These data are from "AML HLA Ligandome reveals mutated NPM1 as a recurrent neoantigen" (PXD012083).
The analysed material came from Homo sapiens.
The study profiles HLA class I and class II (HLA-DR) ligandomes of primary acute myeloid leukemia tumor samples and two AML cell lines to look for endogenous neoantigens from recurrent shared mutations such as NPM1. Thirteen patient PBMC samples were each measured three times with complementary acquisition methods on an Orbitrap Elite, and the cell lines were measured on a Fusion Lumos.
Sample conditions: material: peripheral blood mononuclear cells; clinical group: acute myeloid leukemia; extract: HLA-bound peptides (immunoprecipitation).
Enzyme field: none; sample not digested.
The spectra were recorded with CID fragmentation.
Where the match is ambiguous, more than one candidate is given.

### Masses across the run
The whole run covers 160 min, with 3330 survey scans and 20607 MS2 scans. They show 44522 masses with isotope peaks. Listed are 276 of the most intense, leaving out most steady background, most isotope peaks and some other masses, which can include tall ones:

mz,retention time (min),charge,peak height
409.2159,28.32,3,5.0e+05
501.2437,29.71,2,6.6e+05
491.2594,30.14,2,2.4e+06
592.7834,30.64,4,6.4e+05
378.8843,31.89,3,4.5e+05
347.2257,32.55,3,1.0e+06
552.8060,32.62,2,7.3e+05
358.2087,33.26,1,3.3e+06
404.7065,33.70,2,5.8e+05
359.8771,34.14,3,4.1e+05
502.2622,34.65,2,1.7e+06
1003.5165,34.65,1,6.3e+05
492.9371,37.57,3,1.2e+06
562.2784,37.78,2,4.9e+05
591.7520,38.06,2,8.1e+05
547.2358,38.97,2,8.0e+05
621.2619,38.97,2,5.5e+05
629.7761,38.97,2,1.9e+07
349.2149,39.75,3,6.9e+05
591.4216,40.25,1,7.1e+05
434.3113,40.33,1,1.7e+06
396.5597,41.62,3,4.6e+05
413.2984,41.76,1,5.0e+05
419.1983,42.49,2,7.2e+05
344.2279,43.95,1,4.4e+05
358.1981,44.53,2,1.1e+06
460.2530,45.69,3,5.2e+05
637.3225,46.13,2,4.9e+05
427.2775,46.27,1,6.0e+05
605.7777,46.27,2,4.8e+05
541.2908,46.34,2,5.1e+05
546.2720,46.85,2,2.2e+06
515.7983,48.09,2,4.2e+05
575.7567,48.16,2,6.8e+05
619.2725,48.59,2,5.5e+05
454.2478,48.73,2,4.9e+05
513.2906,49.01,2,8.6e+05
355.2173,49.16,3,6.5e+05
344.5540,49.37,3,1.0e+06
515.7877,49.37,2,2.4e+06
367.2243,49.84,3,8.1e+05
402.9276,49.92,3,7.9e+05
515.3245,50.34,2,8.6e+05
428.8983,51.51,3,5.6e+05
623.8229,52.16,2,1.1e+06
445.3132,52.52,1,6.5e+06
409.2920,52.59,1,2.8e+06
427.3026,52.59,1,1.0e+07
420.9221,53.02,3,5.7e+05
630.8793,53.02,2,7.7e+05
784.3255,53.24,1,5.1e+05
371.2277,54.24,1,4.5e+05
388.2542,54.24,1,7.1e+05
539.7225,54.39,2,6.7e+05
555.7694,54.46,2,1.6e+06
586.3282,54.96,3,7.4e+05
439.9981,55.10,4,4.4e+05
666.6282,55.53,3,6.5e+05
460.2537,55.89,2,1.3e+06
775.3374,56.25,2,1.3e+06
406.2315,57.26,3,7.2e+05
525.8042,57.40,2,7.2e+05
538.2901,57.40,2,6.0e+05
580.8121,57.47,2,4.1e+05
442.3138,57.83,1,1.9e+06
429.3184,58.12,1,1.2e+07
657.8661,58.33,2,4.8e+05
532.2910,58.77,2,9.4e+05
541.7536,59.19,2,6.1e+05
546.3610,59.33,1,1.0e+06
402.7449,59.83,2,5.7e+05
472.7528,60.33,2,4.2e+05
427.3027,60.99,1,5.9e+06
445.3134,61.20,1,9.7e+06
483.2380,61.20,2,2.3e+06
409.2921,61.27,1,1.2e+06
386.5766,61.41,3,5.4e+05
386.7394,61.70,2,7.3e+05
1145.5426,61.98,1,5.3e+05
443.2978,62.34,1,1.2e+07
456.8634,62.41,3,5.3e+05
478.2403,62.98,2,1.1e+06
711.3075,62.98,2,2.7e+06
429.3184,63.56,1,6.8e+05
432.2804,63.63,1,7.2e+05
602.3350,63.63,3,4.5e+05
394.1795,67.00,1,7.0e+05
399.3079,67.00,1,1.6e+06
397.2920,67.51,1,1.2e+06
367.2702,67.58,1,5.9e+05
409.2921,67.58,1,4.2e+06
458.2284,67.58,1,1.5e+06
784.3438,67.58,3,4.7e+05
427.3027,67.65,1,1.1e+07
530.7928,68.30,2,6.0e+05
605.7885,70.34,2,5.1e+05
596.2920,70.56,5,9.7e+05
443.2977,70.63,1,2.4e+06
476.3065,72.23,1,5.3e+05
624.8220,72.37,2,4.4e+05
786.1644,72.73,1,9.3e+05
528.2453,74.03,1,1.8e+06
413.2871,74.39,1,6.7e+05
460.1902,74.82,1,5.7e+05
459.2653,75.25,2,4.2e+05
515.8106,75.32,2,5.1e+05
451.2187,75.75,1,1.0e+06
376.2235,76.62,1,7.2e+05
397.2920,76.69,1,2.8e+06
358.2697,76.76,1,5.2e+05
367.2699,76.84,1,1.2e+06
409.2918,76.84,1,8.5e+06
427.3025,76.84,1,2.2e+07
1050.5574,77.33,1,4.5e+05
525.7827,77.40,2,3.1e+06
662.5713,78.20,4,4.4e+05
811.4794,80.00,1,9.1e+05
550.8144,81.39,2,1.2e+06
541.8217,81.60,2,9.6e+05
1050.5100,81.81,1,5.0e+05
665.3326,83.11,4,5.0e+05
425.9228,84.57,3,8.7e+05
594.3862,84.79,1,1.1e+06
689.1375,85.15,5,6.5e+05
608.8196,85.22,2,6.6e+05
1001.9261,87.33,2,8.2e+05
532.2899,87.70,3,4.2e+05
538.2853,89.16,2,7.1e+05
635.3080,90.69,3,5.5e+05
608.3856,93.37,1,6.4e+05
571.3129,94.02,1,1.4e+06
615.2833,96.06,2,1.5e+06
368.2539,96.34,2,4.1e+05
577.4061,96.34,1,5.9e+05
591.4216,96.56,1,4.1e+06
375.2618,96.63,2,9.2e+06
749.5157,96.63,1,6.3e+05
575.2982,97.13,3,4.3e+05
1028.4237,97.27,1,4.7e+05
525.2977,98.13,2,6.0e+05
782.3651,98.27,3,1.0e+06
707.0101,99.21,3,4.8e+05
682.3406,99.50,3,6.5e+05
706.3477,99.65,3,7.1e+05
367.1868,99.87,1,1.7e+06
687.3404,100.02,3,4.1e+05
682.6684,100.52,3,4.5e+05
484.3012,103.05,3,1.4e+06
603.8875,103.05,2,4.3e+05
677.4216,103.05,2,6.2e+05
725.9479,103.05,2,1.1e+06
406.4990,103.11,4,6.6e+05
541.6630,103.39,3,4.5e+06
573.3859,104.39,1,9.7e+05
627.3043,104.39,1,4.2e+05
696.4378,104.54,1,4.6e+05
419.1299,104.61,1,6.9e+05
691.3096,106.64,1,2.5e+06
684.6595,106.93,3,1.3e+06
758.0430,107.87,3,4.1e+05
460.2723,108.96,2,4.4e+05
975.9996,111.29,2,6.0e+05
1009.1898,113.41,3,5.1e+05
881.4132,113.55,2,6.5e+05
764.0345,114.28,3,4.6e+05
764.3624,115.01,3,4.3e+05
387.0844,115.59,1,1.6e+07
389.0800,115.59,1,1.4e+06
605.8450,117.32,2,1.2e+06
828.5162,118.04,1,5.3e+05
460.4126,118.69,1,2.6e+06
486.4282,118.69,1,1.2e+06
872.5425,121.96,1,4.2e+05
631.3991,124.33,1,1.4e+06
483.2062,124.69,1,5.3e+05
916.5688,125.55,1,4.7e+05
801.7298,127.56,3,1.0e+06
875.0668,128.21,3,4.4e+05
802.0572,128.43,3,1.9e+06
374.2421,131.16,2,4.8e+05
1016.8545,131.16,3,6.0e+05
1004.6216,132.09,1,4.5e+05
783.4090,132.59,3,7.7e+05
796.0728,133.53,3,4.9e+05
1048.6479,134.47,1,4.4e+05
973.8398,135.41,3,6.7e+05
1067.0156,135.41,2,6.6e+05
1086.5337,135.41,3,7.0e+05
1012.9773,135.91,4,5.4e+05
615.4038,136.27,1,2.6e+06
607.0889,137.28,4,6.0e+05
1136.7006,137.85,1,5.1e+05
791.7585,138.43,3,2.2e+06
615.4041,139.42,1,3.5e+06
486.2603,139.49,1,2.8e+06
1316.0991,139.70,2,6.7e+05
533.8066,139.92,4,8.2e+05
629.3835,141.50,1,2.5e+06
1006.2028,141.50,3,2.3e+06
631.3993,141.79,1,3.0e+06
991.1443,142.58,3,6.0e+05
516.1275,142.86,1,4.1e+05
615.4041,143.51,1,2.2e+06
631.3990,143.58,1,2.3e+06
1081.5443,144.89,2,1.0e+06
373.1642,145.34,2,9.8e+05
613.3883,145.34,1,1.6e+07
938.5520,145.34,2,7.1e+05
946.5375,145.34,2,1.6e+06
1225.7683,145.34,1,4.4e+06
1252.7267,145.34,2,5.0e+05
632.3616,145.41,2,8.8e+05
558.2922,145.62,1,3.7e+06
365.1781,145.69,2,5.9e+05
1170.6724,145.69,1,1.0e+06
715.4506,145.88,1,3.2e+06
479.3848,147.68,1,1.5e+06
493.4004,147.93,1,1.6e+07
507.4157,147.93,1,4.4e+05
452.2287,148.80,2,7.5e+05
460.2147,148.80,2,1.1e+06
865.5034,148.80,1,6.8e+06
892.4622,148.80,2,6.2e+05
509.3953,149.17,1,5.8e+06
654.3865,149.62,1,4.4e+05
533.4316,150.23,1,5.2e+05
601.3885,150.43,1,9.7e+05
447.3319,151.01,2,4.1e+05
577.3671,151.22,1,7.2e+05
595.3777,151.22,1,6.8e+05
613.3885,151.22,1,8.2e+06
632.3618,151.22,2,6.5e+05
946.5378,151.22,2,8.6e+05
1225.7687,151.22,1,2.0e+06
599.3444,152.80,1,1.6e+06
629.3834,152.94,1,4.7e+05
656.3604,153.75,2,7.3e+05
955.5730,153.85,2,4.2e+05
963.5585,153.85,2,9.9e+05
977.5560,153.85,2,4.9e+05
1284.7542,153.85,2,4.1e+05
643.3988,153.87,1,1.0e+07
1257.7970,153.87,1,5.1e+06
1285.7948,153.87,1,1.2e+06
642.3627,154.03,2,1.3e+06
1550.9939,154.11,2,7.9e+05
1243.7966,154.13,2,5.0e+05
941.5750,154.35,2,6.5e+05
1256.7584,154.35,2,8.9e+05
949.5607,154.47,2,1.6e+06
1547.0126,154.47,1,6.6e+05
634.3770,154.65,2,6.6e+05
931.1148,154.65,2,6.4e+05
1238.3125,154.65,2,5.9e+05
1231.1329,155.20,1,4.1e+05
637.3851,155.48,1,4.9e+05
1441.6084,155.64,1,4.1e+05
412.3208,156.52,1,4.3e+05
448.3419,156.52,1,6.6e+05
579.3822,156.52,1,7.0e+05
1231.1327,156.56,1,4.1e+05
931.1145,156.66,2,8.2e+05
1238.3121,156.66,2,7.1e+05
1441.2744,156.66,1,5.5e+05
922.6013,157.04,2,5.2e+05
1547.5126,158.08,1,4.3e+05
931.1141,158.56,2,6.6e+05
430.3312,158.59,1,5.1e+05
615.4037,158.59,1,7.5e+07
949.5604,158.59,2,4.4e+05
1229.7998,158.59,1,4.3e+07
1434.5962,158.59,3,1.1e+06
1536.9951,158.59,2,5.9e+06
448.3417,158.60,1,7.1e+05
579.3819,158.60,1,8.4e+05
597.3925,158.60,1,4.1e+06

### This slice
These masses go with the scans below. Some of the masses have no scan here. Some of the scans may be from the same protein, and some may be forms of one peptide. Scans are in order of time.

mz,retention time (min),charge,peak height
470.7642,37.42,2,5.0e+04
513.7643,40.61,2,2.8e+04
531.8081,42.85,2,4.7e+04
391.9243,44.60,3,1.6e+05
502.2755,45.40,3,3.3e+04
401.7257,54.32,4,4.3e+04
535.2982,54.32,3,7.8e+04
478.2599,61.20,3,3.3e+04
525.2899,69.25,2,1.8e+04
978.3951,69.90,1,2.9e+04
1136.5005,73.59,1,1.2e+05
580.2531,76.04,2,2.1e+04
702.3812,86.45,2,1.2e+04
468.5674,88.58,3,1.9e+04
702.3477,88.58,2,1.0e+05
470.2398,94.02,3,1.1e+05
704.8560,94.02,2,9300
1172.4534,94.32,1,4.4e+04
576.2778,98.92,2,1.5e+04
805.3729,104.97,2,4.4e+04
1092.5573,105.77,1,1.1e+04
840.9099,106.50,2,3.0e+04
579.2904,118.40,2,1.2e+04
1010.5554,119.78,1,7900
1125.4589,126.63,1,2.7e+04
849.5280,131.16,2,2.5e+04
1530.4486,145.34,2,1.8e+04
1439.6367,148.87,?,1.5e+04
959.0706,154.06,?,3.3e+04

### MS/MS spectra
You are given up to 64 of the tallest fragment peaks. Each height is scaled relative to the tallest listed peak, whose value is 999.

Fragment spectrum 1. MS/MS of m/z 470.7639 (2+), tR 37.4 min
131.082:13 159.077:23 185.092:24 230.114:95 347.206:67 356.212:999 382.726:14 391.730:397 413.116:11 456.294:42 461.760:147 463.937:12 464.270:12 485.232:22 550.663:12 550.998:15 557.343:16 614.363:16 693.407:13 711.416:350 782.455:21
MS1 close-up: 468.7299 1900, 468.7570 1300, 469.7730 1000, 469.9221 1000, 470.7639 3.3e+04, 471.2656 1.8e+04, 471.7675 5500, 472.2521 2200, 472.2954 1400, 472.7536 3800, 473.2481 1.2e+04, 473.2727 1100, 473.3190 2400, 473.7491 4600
Candidate: SAAPGTPLAR, 99%
Protein: mRNA decay activator protein ZFP36 (ZFP36, P26651)
Fragment ions:
  131.082 a2
  159.077 b2
  230.114 b3
  347.206 y7-H2O^2
  356.212 y7^2
  382.726 y8-H2O^2
  391.730 y8^2
  456.294 y4
  461.760 parent-H2O^2
  485.232 b6
  557.343 y5
  614.363 y6
  693.407 y7-H2O
  711.416 y7
  782.455 y8

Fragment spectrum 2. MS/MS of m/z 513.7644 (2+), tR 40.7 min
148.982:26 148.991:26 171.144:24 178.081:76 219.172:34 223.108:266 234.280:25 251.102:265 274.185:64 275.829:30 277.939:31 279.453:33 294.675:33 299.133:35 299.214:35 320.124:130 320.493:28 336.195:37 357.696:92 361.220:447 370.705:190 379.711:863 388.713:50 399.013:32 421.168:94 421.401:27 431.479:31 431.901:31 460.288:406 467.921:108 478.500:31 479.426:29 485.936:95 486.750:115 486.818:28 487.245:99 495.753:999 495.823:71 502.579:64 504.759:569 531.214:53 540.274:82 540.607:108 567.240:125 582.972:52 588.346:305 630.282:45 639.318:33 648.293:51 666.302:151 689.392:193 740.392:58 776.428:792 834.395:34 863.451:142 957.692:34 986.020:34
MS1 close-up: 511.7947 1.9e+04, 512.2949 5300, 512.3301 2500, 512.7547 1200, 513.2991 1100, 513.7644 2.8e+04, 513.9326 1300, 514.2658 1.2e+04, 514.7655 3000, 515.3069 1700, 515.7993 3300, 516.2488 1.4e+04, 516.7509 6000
Candidate: YSSTQVSVR, 99%
Protein: Dolichyl-diphosphooligosaccharide--protein glycosyltransferase 48 kDa subunit (DDOST, P39656)
Fragment ions:
  223.108 a2
  251.102 b2
  274.185 y2
  294.675 y5^2
  320.124 b3-H2O
  336.195 y6-H2O^2
  361.220 y3
  379.711 y7-H2O^2
  388.713 y7^2
  421.168 b4-H2O
  460.288 y4
  504.759 parent-H2O^2
  567.240 b5
  588.346 y5
  648.293 b6-H2O
  666.302 b6
  689.392 y6
  776.428 y7
  834.395 b8-H2O
  863.451 y8

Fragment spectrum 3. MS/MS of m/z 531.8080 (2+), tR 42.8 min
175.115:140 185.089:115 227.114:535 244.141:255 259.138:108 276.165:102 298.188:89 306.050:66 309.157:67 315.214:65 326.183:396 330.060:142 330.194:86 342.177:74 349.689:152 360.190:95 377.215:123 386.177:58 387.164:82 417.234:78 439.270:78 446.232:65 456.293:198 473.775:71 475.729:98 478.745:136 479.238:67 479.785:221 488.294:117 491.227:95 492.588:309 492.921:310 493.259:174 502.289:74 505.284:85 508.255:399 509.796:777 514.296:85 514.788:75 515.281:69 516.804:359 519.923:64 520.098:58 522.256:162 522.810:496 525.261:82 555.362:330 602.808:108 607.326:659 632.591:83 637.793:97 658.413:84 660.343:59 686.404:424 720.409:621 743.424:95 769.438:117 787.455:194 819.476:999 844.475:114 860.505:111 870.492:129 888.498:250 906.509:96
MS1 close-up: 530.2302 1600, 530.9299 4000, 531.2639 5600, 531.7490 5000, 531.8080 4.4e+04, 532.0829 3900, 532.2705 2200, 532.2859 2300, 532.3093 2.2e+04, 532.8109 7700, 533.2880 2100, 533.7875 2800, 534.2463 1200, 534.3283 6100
Candidate: SRVIVMTTR, 99%
Protein: Tyrosine-protein phosphatase non-receptor type 6 (PTPN6, P29350)
Fragment ions:
  227.114 b2-NH3
  244.141 b2
  259.138 y2-NH3
  276.165 y2
  315.214 a3
  326.183 b3-NH3
  360.190 y3-NH3
  377.215 y3
  439.270 b4-NH3
  456.293 b4
  479.785 y8-NH3^2
  488.294 y8^2
  491.227 y4-NH3
  508.255 y4
  522.810 parent-H2O^2
  555.362 b5
  607.326 y5
  658.413 a6
  686.404 b6
  720.409 y6
  769.438 b7-H2O
  787.455 b7
  819.476 y7
  860.505 a8
  870.492 b8-H2O
  888.498 b8

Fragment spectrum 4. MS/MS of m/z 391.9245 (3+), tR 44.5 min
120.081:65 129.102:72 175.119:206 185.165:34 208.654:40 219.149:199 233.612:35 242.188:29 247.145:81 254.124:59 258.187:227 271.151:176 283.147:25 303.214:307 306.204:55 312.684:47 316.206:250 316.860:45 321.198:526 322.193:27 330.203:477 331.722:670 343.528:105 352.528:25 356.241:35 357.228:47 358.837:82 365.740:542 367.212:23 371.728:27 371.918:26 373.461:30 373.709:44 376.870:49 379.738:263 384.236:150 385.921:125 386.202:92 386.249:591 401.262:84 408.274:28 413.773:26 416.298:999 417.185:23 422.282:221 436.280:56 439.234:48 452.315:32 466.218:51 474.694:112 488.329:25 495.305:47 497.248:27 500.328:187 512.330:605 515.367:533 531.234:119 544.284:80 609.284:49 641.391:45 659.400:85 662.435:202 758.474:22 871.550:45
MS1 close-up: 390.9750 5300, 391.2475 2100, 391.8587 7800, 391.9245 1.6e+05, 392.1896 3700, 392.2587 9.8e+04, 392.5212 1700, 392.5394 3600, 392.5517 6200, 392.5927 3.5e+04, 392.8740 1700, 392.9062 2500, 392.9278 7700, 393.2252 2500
Candidate: NRIKFVIKR, 99%
Protein: General transcription factor II-I (GTF2I, P78347)
Fragment ions:
  120.081 immonium F
  175.119 y1
  208.654 y3^2
  219.149 internal FV-CO
  242.188 internal IK
  247.145 internal FV
  254.124 b2-NH3
  258.187 y4^2
  271.151 b2
  303.214 y2
  321.198 b5-H2O^2
  330.203 b5^2
  331.722 y5^2
  356.241 a3
  367.212 b3-NH3
  379.738 b6^2
  384.236 b3
  385.921 parent-H2O^3
  386.249 parent-NH3^3
  416.298 y3
  436.280 b7^2
  452.315 y7^2
  495.305 b4-NH3
  500.328 b8^2
  512.330 b4
  515.367 y4
  641.391 b5-H2O
  659.400 b5
  662.435 y5
  758.474 b6
  871.550 b7

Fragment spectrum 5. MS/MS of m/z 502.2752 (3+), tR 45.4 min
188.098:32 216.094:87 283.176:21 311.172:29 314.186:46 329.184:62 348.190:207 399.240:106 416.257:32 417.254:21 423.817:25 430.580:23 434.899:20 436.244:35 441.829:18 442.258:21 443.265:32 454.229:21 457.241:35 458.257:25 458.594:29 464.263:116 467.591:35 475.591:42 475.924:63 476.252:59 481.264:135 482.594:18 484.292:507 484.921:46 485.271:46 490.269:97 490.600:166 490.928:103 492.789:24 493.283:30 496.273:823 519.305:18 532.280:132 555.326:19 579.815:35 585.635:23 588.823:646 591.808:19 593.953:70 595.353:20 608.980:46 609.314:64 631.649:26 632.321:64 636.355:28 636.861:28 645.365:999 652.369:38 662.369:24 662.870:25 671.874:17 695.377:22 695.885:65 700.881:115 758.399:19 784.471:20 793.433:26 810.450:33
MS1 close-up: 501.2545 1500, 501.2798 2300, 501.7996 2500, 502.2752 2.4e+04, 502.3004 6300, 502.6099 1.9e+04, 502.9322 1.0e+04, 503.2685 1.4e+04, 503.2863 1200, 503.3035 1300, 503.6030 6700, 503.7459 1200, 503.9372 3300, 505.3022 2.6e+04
Candidate: NTLIRPDGEKKAY, 99%
Protein: Large ribosomal subunit protein uL23 (RPL23A, P62750)
Fragment ions:
  216.094 b2
  311.172 b3-H2O
  329.184 b3
  348.190 y6^2
  430.580 y11^3
  442.258 b4
  454.229 y8^2
  464.263 y12^3
  496.273 parent-H2O^3
  532.280 y9^2
  579.815 y10-H2O^2
  588.823 y10^2
  636.355 y11-H2O^2
  636.861 y11-NH3^2
  645.365 y11^2
  662.369 b12^2
  662.870 b12^2 isotope
  695.377 y6
  695.885 y12^2
  793.433 b7-NH3
  810.450 b7

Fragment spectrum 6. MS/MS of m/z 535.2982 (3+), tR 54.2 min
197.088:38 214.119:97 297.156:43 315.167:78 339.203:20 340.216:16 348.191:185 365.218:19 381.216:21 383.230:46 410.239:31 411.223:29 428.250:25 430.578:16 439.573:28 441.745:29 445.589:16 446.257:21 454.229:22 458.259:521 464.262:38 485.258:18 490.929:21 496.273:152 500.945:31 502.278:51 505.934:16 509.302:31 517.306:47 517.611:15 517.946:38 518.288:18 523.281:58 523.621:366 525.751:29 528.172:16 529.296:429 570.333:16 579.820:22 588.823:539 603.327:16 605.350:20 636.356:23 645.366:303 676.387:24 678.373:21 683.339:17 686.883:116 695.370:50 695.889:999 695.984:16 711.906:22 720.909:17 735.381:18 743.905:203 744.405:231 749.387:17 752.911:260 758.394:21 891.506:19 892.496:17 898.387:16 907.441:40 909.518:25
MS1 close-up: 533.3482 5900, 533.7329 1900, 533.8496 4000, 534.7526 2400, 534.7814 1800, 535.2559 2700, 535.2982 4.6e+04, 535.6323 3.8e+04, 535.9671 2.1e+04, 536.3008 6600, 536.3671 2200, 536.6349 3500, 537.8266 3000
Relative to scan 5, this peptide measures about 99.07 Da heavier. Recurring here: that scan's y6, y6^2, y8^2, y10^2, y11^2, y11^3, y12^2 and y12^3. Shifted by that mass, divided by the ion's charge: scan 5's b2 to 315.167 (b3 here), b3 to 428.250 (b4 here), b7 to 909.518 (b8 here), b12^2 to 711.906 (b13^2 here).
Candidate: VNTLIRPDGEKKAY, 99%
Protein: Large ribosomal subunit protein uL23 (RPL23A, P62750)
Fragment ions:
  214.119 b2
  297.156 b3-H2O
  315.167 b3
  340.216 b6-H2O^2
  348.191 y6^2
  381.216 y3
  410.239 b4-H2O
  411.223 b4-NH3
  428.250 b4
  430.578 y11^3
  446.257 b8-H2O^2
  454.229 y8^2
  464.262 y12^3
  502.278 y13^3
  509.302 y4
  523.281 y9-H2O^2
  529.296 parent-H2O^3
  579.820 y10-H2O^2
  588.823 y10^2
  636.356 y11-H2O^2
  645.366 y11^2
  676.387 b12^2
  686.883 y12-H2O^2
  695.370 y6
  695.889 y12^2
  711.906 b13^2
  743.905 y13-H2O^2
  744.405 y13-NH3^2
  752.911 y13^2
  891.506 b8-H2O
  892.496 b8-NH3
  909.518 b8

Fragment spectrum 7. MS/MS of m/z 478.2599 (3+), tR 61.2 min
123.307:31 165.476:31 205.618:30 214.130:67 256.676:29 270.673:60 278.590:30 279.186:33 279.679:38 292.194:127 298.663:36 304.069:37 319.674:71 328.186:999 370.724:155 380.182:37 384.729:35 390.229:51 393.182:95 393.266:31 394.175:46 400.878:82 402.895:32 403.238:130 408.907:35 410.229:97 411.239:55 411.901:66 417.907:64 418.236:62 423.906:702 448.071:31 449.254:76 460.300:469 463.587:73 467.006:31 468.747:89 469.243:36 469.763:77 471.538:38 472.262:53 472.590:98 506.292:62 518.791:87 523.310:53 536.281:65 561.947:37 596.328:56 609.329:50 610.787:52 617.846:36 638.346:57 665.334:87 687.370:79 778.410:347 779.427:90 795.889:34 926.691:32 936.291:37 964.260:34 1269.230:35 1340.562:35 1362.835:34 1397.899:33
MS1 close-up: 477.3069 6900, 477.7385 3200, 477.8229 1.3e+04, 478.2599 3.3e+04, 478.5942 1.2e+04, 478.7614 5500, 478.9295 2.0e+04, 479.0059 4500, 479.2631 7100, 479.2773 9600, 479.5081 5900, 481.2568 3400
Candidate: RRNLDIERPTY, 99%
Protein: Tubulin alpha-1B chain (TUBA1B, P68363) (or a close relative)
Fragment ions:
  205.618 b3-NH3^2
  214.130 b3^2
  270.673 b4^2
  319.674 b5-NH3^2
  328.186 b5^2
  380.182 y3
  384.729 b6^2
  410.229 b3-NH3
  449.254 b7^2
  472.262 parent-H2O^3
  472.590 parent-NH3^3
  518.791 b8-NH3^2
  523.310 b4-NH3
  536.281 y4
  665.334 y5
  778.410 y6

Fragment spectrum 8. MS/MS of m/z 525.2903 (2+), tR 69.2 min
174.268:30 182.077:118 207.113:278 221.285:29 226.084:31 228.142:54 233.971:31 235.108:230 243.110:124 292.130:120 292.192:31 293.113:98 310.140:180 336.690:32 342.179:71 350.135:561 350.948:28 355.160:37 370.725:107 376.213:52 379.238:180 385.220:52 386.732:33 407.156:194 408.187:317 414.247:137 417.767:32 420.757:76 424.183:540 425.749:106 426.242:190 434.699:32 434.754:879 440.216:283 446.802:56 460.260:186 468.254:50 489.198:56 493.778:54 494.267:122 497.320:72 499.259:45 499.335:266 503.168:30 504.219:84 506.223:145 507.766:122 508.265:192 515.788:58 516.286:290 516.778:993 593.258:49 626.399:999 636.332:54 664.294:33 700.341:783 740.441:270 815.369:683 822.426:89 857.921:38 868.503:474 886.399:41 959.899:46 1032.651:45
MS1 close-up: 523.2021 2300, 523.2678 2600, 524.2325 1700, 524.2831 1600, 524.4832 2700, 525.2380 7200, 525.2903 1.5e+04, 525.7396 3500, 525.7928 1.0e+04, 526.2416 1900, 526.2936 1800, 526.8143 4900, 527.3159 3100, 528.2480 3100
Candidate: ARVSIVNQY, 99%
Protein: RNA exonuclease 4 (REXO4, Q9GZR2)
Fragment ions:
  228.142 b2
  243.110 internal NQ
  292.130 y2-H2O
  293.113 y2-NH3
  310.140 y2
  342.179 internal VNQ
  370.725 b7^2
  407.156 y3-NH3
  414.247 b4
  424.183 y3
  425.749 b8-H2O^2
  426.242 b8-NH3^2
  434.754 b8^2
  506.223 y4-NH3
  516.286 parent-H2O^2
  516.778 parent-NH3^2
  626.399 b6
  636.332 y5
  740.441 b7
  822.426 y7
  868.503 b8
Another precursor seems to contribute: YADPVNAHY/2 at m/z 525.24, with b2 235.108, b3 350.135, y4 504.219, y6 700.341, y7 815.369

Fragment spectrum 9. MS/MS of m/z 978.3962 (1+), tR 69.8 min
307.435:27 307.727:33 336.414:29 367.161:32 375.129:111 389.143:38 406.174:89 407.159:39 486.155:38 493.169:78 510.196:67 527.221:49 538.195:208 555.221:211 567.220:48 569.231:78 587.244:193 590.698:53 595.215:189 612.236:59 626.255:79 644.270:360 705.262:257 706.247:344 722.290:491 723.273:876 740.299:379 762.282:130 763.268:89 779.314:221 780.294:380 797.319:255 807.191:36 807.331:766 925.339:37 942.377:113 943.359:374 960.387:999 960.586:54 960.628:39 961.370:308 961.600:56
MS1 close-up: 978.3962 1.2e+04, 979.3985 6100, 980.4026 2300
Candidate: GNYGYGQGY, 99%
Protein: Heterogeneous nuclear ribonucleoprotein D-like (HNRNPDL, O14979)
Fragment ions:
  367.161 y3
  375.129 b4-NH3
  406.174 y4-H2O
  407.159 y4-NH3
  527.221 a5
  538.195 b5-NH3
  555.221 b5
  587.244 y5
  595.215 b6-NH3
  612.236 b6
  644.270 y6
  722.290 b7-H2O
  723.273 b7-NH3
  740.299 b7
  779.314 b8-H2O
  780.294 b8-NH3
  797.319 b8
  807.331 y7
  960.387 parent-H2O
  961.370 parent-NH3

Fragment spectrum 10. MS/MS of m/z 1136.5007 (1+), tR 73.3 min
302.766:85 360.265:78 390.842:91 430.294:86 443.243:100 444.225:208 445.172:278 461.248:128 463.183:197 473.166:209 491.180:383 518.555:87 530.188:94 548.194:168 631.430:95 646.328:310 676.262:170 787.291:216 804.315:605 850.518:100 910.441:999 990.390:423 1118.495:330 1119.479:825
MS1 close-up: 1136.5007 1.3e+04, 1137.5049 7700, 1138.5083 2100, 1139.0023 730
Candidate: (pyro)-QDTYGQQWK, 99%
Protein: Heterogeneous nuclear ribonucleoprotein R (HNRNPR, O43390)
Fragment ions:
  461.248 y3
  463.183 a4
  473.166 b4-H2O
  491.180 b4
  530.188 b5-H2O
  548.194 b5
  646.328 y5
  676.262 b6
  787.291 b7-NH3
  804.315 b7
  910.441 y7
  990.390 b8
  1118.495 parent-H2O
  1119.479 parent-NH3

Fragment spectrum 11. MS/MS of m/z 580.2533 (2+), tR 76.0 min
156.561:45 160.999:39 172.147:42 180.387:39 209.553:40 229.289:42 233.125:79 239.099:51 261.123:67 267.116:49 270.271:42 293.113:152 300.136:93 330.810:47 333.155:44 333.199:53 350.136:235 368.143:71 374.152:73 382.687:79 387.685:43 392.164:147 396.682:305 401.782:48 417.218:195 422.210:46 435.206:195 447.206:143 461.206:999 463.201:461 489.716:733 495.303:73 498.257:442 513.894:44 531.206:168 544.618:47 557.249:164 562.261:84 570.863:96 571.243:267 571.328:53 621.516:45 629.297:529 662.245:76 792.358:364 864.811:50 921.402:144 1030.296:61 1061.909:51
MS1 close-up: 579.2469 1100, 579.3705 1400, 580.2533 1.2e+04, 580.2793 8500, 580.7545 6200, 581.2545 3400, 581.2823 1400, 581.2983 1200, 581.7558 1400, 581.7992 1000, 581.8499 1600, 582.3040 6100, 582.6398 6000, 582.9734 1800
Candidate: GRFHMYEGY, 99%
Protein: Purine nucleoside phosphorylase (PNP, P00491)
Fragment ions:
  239.099 y2
  293.113 internal YE
  333.199 a3
  350.136 y3-H2O
  368.143 y3
  396.682 b6^2
  461.206 b7^2
  489.716 b8^2
  498.257 b4
  531.206 y4
  571.243 parent-H2O^2
  629.297 b5
  662.245 y5
  792.358 b6
  921.402 b7

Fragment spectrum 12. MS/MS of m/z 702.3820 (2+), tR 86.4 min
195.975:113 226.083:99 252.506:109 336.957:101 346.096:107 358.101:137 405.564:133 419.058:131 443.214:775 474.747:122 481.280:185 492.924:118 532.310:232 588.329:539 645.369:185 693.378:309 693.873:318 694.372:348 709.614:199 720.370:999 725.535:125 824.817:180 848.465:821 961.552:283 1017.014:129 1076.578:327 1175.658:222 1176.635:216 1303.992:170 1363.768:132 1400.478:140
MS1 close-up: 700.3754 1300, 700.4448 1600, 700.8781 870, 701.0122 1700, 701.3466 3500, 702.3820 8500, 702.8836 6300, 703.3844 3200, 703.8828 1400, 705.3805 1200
Candidate: none found

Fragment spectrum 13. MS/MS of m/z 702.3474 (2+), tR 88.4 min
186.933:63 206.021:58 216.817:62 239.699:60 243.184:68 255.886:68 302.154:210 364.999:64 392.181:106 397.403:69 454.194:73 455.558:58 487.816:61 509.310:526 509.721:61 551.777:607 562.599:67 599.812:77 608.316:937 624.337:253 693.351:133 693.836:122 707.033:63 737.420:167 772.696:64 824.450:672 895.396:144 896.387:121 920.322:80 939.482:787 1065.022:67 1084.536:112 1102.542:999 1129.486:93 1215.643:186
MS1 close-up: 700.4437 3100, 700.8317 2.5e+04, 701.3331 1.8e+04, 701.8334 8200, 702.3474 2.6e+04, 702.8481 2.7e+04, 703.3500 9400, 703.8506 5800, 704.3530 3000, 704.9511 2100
Candidate: GMIYDSLDYAKK, 99%
Protein: Small ribosomal subunit protein eS24 (RPS24, P62847)
Fragment ions:
  302.154 b3
  392.181 internal IYD
  509.310 y4
  551.777 y9^2
  599.812 y10-NH3^2
  608.316 y10^2
  624.337 y5
  693.351 parent-H2O^2
  693.836 parent-NH3^2
  737.420 y6
  824.450 y7
  895.396 b8
  939.482 y8
  1084.536 y9-H2O
  1102.542 y9
  1129.486 b10
  1215.643 y10

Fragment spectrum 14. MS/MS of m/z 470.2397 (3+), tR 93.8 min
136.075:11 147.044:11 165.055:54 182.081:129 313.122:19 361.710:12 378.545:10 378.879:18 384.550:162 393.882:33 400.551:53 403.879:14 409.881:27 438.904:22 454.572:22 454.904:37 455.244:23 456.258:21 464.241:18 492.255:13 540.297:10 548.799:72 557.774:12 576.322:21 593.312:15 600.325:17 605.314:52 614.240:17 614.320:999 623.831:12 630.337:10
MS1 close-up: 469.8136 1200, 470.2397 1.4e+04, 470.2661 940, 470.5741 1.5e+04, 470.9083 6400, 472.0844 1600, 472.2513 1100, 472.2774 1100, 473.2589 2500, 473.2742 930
Candidate: ARLDHKFDLMY, 99%
Protein: Tubulin alpha-1B chain (TUBA1B, P68363) (or a close relative)
Fragment ions:
  136.075 immonium Y
  182.081 y1
  313.122 y2
  456.258 b4
  464.241 parent-H2O^3
  492.255 b8^2
  548.799 b9^2
  593.312 b5
  605.314 b10-H2O^2
  614.320 b10^2

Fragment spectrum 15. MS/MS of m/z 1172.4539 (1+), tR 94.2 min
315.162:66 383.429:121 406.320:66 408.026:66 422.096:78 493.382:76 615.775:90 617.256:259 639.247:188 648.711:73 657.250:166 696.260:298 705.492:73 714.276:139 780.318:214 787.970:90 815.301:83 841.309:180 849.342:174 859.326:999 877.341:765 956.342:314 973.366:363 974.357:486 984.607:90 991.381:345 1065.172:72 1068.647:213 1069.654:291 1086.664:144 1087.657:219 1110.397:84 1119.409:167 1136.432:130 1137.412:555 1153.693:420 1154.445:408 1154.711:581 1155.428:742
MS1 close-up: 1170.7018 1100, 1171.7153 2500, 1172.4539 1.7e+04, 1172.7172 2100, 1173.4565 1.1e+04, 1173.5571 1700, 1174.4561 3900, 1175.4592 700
Candidate: GGYDYTGYNY, 99%
Protein: Heterogeneous nuclear ribonucleoprotein D-like (HNRNPDL, O14979)
Fragment ions:
  617.256 y5
  639.247 b6-H2O
  657.250 b6
  696.260 b7-H2O
  714.276 b7
  780.318 y6
  849.342 a8
  859.326 b8-H2O
  877.341 b8
  973.366 b9-H2O
  974.357 b9-NH3
  991.381 b9
  1154.445 parent-H2O
  1155.428 parent-NH3

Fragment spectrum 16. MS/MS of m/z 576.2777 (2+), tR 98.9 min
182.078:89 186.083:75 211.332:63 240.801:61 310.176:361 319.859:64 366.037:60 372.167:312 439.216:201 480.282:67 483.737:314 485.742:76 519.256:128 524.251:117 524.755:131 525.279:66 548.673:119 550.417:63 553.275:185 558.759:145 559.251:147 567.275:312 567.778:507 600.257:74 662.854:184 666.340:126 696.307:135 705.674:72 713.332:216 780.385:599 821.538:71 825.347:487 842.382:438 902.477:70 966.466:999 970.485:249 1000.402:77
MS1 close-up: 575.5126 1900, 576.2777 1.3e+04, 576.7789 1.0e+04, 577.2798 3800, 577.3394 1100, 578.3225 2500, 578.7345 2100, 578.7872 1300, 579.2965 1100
Candidate: NAWNNLEKY, 99%
Protein: Endonuclease G, mitochondrial (ENDOG, Q14249)
Fragment ions:
  182.078 y1
  310.176 y2
  372.167 b3
  439.216 y3
  483.737 y7^2
  485.742 b8^2
  519.256 y8^2
  567.275 parent-H2O^2
  600.257 b5
  666.340 y5
  696.307 b6-NH3
  713.332 b6
  780.385 y6
  825.347 b7-NH3
  842.382 b7
  966.466 y7
  970.485 b8

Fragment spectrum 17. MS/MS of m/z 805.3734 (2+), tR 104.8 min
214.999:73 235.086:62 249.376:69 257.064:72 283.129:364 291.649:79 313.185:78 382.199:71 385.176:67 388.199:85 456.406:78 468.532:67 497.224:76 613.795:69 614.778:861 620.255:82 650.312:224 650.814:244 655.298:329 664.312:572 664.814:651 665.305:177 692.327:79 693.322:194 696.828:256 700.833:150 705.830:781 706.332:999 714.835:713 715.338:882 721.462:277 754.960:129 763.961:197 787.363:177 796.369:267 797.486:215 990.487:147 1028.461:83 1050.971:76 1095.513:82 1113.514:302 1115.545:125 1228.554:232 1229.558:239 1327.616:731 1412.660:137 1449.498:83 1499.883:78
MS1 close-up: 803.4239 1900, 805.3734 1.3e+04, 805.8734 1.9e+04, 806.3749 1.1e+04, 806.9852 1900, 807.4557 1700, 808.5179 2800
Candidate: TPYEEGLHSVDVTY, 90%
Protein: Filamin-A (FLNA, P21333)
Fragment ions:
  283.129 y2
  382.199 y3
  497.224 y4
  614.778 b11^2
  620.255 b5
  664.312 b12^2
  664.814 b12^2 isotope
  705.830 b13-H2O^2
  706.332 b13-H2O^2 isotope
  714.835 b13^2
  715.338 b13^2 isotope
  796.369 parent-H2O^2
  990.487 y9
  1095.513 b10-H2O
  1113.514 b10
  1228.554 b11
  1229.558 b11 isotope
  1327.616 b12

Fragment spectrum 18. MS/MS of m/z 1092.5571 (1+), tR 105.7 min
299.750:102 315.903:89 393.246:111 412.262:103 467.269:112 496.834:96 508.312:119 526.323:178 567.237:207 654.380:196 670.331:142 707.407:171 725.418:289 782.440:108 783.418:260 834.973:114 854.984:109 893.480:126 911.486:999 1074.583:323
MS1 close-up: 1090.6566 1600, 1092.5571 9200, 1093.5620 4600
Candidate: EAVLIQAGEY, 99%
Protein: Coagulation factor XIII A chain (F13A1, P00488)
Fragment ions:
  508.312 b5-H2O
  526.323 b5
  567.237 y5
  654.380 b6
  707.407 b7-H2O
  725.418 b7
  782.440 b8
  893.480 b9-H2O
  911.486 b9

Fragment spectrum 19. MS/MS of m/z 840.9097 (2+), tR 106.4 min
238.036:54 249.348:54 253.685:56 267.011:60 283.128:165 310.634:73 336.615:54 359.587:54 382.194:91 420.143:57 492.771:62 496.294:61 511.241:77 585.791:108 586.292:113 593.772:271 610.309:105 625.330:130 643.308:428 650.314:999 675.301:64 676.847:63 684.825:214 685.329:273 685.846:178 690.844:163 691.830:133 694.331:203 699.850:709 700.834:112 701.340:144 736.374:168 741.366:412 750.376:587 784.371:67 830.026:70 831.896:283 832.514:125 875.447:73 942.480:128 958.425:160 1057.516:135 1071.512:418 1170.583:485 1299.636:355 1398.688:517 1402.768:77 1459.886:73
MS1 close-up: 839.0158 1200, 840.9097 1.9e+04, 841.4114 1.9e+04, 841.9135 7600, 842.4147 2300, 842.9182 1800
Candidate: LPREEGPYEVEVTY, 99%
Protein: Filamin-A (FLNA, P21333)
Fragment ions:
  283.128 y2
  382.194 y3
  496.294 b4
  511.241 y4
  585.791 b10^2
  586.292 b10^2 isotope
  610.309 y5
  625.330 b5
  650.314 b11^2
  690.844 b12-H2O^2
  699.850 b12^2
  741.366 b13-H2O^2
  750.376 b13^2
  784.371 y13^2
  831.896 parent-H2O^2
  942.480 b8
  1071.512 b9
  1170.583 b10
  1299.636 b11
  1398.688 b12

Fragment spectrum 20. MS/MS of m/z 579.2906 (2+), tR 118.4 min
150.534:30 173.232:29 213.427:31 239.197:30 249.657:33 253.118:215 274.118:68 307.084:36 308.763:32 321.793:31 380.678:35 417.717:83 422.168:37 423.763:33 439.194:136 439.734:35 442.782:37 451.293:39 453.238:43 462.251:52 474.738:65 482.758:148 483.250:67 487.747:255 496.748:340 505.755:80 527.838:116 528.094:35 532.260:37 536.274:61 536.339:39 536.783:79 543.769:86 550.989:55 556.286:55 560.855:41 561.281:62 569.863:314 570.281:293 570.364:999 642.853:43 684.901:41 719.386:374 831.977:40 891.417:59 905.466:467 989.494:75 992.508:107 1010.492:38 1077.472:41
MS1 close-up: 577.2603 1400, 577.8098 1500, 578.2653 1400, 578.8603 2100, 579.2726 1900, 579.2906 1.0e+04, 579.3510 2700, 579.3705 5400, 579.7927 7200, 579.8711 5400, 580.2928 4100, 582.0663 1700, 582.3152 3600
Candidate: APVGHSGIWSF, 99%
Protein: Ankyrin repeat and KH domain-containing protein 1 (ANKHD1, Q8IWZ3)
Fragment ions:
  253.118 y2
  274.118 internal WS
  439.194 y3
  453.238 b9^2
  462.251 b5
  487.747 b10-H2O^2
  496.748 b10^2
  543.769 y10^2
  570.281 parent-H2O^2
  719.386 b8
  905.466 b9
  989.494 y9
  992.508 b10

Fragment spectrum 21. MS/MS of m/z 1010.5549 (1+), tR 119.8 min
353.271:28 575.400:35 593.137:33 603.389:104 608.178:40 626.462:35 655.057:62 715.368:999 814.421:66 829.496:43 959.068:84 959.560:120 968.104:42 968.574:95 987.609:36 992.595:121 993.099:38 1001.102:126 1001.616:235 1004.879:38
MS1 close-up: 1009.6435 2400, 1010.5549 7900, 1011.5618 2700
Candidate: VPVPPLPEY, 98%
Protein: ATP synthase peripheral stalk subunit b, mitochondrial (ATP5PB, P24539)
Fragment ions:
  603.389 b6
  715.368 y6
  814.421 y7
  829.496 b8

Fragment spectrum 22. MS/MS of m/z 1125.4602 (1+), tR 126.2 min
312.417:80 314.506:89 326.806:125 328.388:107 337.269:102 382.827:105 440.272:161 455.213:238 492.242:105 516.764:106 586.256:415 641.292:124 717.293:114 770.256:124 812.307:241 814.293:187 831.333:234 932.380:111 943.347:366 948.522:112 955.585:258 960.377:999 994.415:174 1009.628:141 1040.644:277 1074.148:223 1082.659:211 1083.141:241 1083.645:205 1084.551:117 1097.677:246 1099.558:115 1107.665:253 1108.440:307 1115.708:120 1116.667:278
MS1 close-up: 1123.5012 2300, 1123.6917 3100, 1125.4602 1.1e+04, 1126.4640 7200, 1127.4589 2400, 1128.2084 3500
Candidate: MPLEDMNEF, 99%
Protein: Replication protein A 32 kDa subunit (RPA2, P15927)
Fragment ions:
  455.213 internal PLED
  586.256 b5
  717.293 b6
  831.333 b7
  932.380 a8
  943.347 b8-NH3
  960.377 b8
  994.415 y8

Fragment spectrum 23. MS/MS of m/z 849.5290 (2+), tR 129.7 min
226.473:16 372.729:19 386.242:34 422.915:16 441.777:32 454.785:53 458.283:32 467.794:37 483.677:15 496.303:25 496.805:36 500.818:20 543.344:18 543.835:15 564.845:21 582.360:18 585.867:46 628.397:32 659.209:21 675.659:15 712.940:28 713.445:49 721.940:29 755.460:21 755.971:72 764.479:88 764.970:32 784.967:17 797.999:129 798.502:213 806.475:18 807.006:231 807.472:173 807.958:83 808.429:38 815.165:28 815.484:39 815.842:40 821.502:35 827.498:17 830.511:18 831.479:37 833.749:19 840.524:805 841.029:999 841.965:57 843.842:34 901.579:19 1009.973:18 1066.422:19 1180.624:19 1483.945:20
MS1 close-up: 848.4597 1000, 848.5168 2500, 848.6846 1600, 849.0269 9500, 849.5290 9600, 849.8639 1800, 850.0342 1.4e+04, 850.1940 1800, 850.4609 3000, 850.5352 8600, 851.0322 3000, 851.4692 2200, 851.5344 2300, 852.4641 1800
Candidate: unknown

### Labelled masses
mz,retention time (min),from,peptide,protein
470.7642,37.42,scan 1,SAAPGTPLAR,ZFP36
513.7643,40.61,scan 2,YSSTQVSVR,DDOST
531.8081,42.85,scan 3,SRVIVMTTR,PTPN6
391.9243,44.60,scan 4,NRIKFVIKR,GTF2I
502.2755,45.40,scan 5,NTLIRPDGEKKAY,RPL23A
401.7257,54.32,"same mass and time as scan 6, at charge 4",VNTLIRPDGEKKAY,RPL23A
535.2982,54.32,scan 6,VNTLIRPDGEKKAY,RPL23A
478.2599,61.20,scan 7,RRNLDIERPTY,TUBA1B (or a close relative)
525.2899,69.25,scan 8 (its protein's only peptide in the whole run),ARVSIVNQY,REXO4 (rests on one peptide)
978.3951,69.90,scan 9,GNYGYGQGY,HNRNPDL
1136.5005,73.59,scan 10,(pyro)-QDTYGQQWK,HNRNPR
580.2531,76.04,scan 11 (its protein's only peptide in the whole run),GRFHMYEGY,PNP (rests on one peptide)
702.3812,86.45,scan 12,unknown,-
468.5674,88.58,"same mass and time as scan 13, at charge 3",GMIYDSLDYAKK,RPS24
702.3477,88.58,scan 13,GMIYDSLDYAKK,RPS24
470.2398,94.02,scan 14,ARLDHKFDLMY,TUBA1B (or a close relative)
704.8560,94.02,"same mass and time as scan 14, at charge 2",ARLDHKFDLMY,TUBA1B (or a close relative)
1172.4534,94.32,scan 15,GGYDYTGYNY,HNRNPDL
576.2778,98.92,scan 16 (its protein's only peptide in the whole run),NAWNNLEKY,ENDOG (rests on one peptide)
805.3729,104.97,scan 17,TPYEEGLHSVDVTY,FLNA
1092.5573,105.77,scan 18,EAVLIQAGEY,F13A1
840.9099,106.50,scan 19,LPREEGPYEVEVTY,FLNA
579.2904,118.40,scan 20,APVGHSGIWSF,ANKHD1
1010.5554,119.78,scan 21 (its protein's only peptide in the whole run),VPVPPLPEY,ATP5PB (rests on one peptide)
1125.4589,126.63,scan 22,MPLEDMNEF,RPA2
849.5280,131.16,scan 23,unknown,-
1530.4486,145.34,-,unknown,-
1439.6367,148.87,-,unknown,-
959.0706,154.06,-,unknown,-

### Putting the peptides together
- Scans 5 and 6: 2 peptides of Large ribosomal subunit protein uL23 (RPL23A, P62750). These scans cover residues 124-137 of its 156 residues.
- Scans 7 and 14: 2 peptides of Tubulin alpha-1B chain (TUBA1B, P68363). These scans cover residues 214-224 and 389-399 of its 451 residues. Each could also come from a close relative.
- Scans 9 and 15: 2 peptides of Heterogeneous nuclear ribonucleoprotein D-like (HNRNPDL, O14979). These scans cover residues 375-393 of its 420 residues.
- Scans 17 and 19: 2 peptides of Filamin-A (FLNA, P21333). These scans cover residues 1034-1047 and 1322-1335 of its 2647 residues.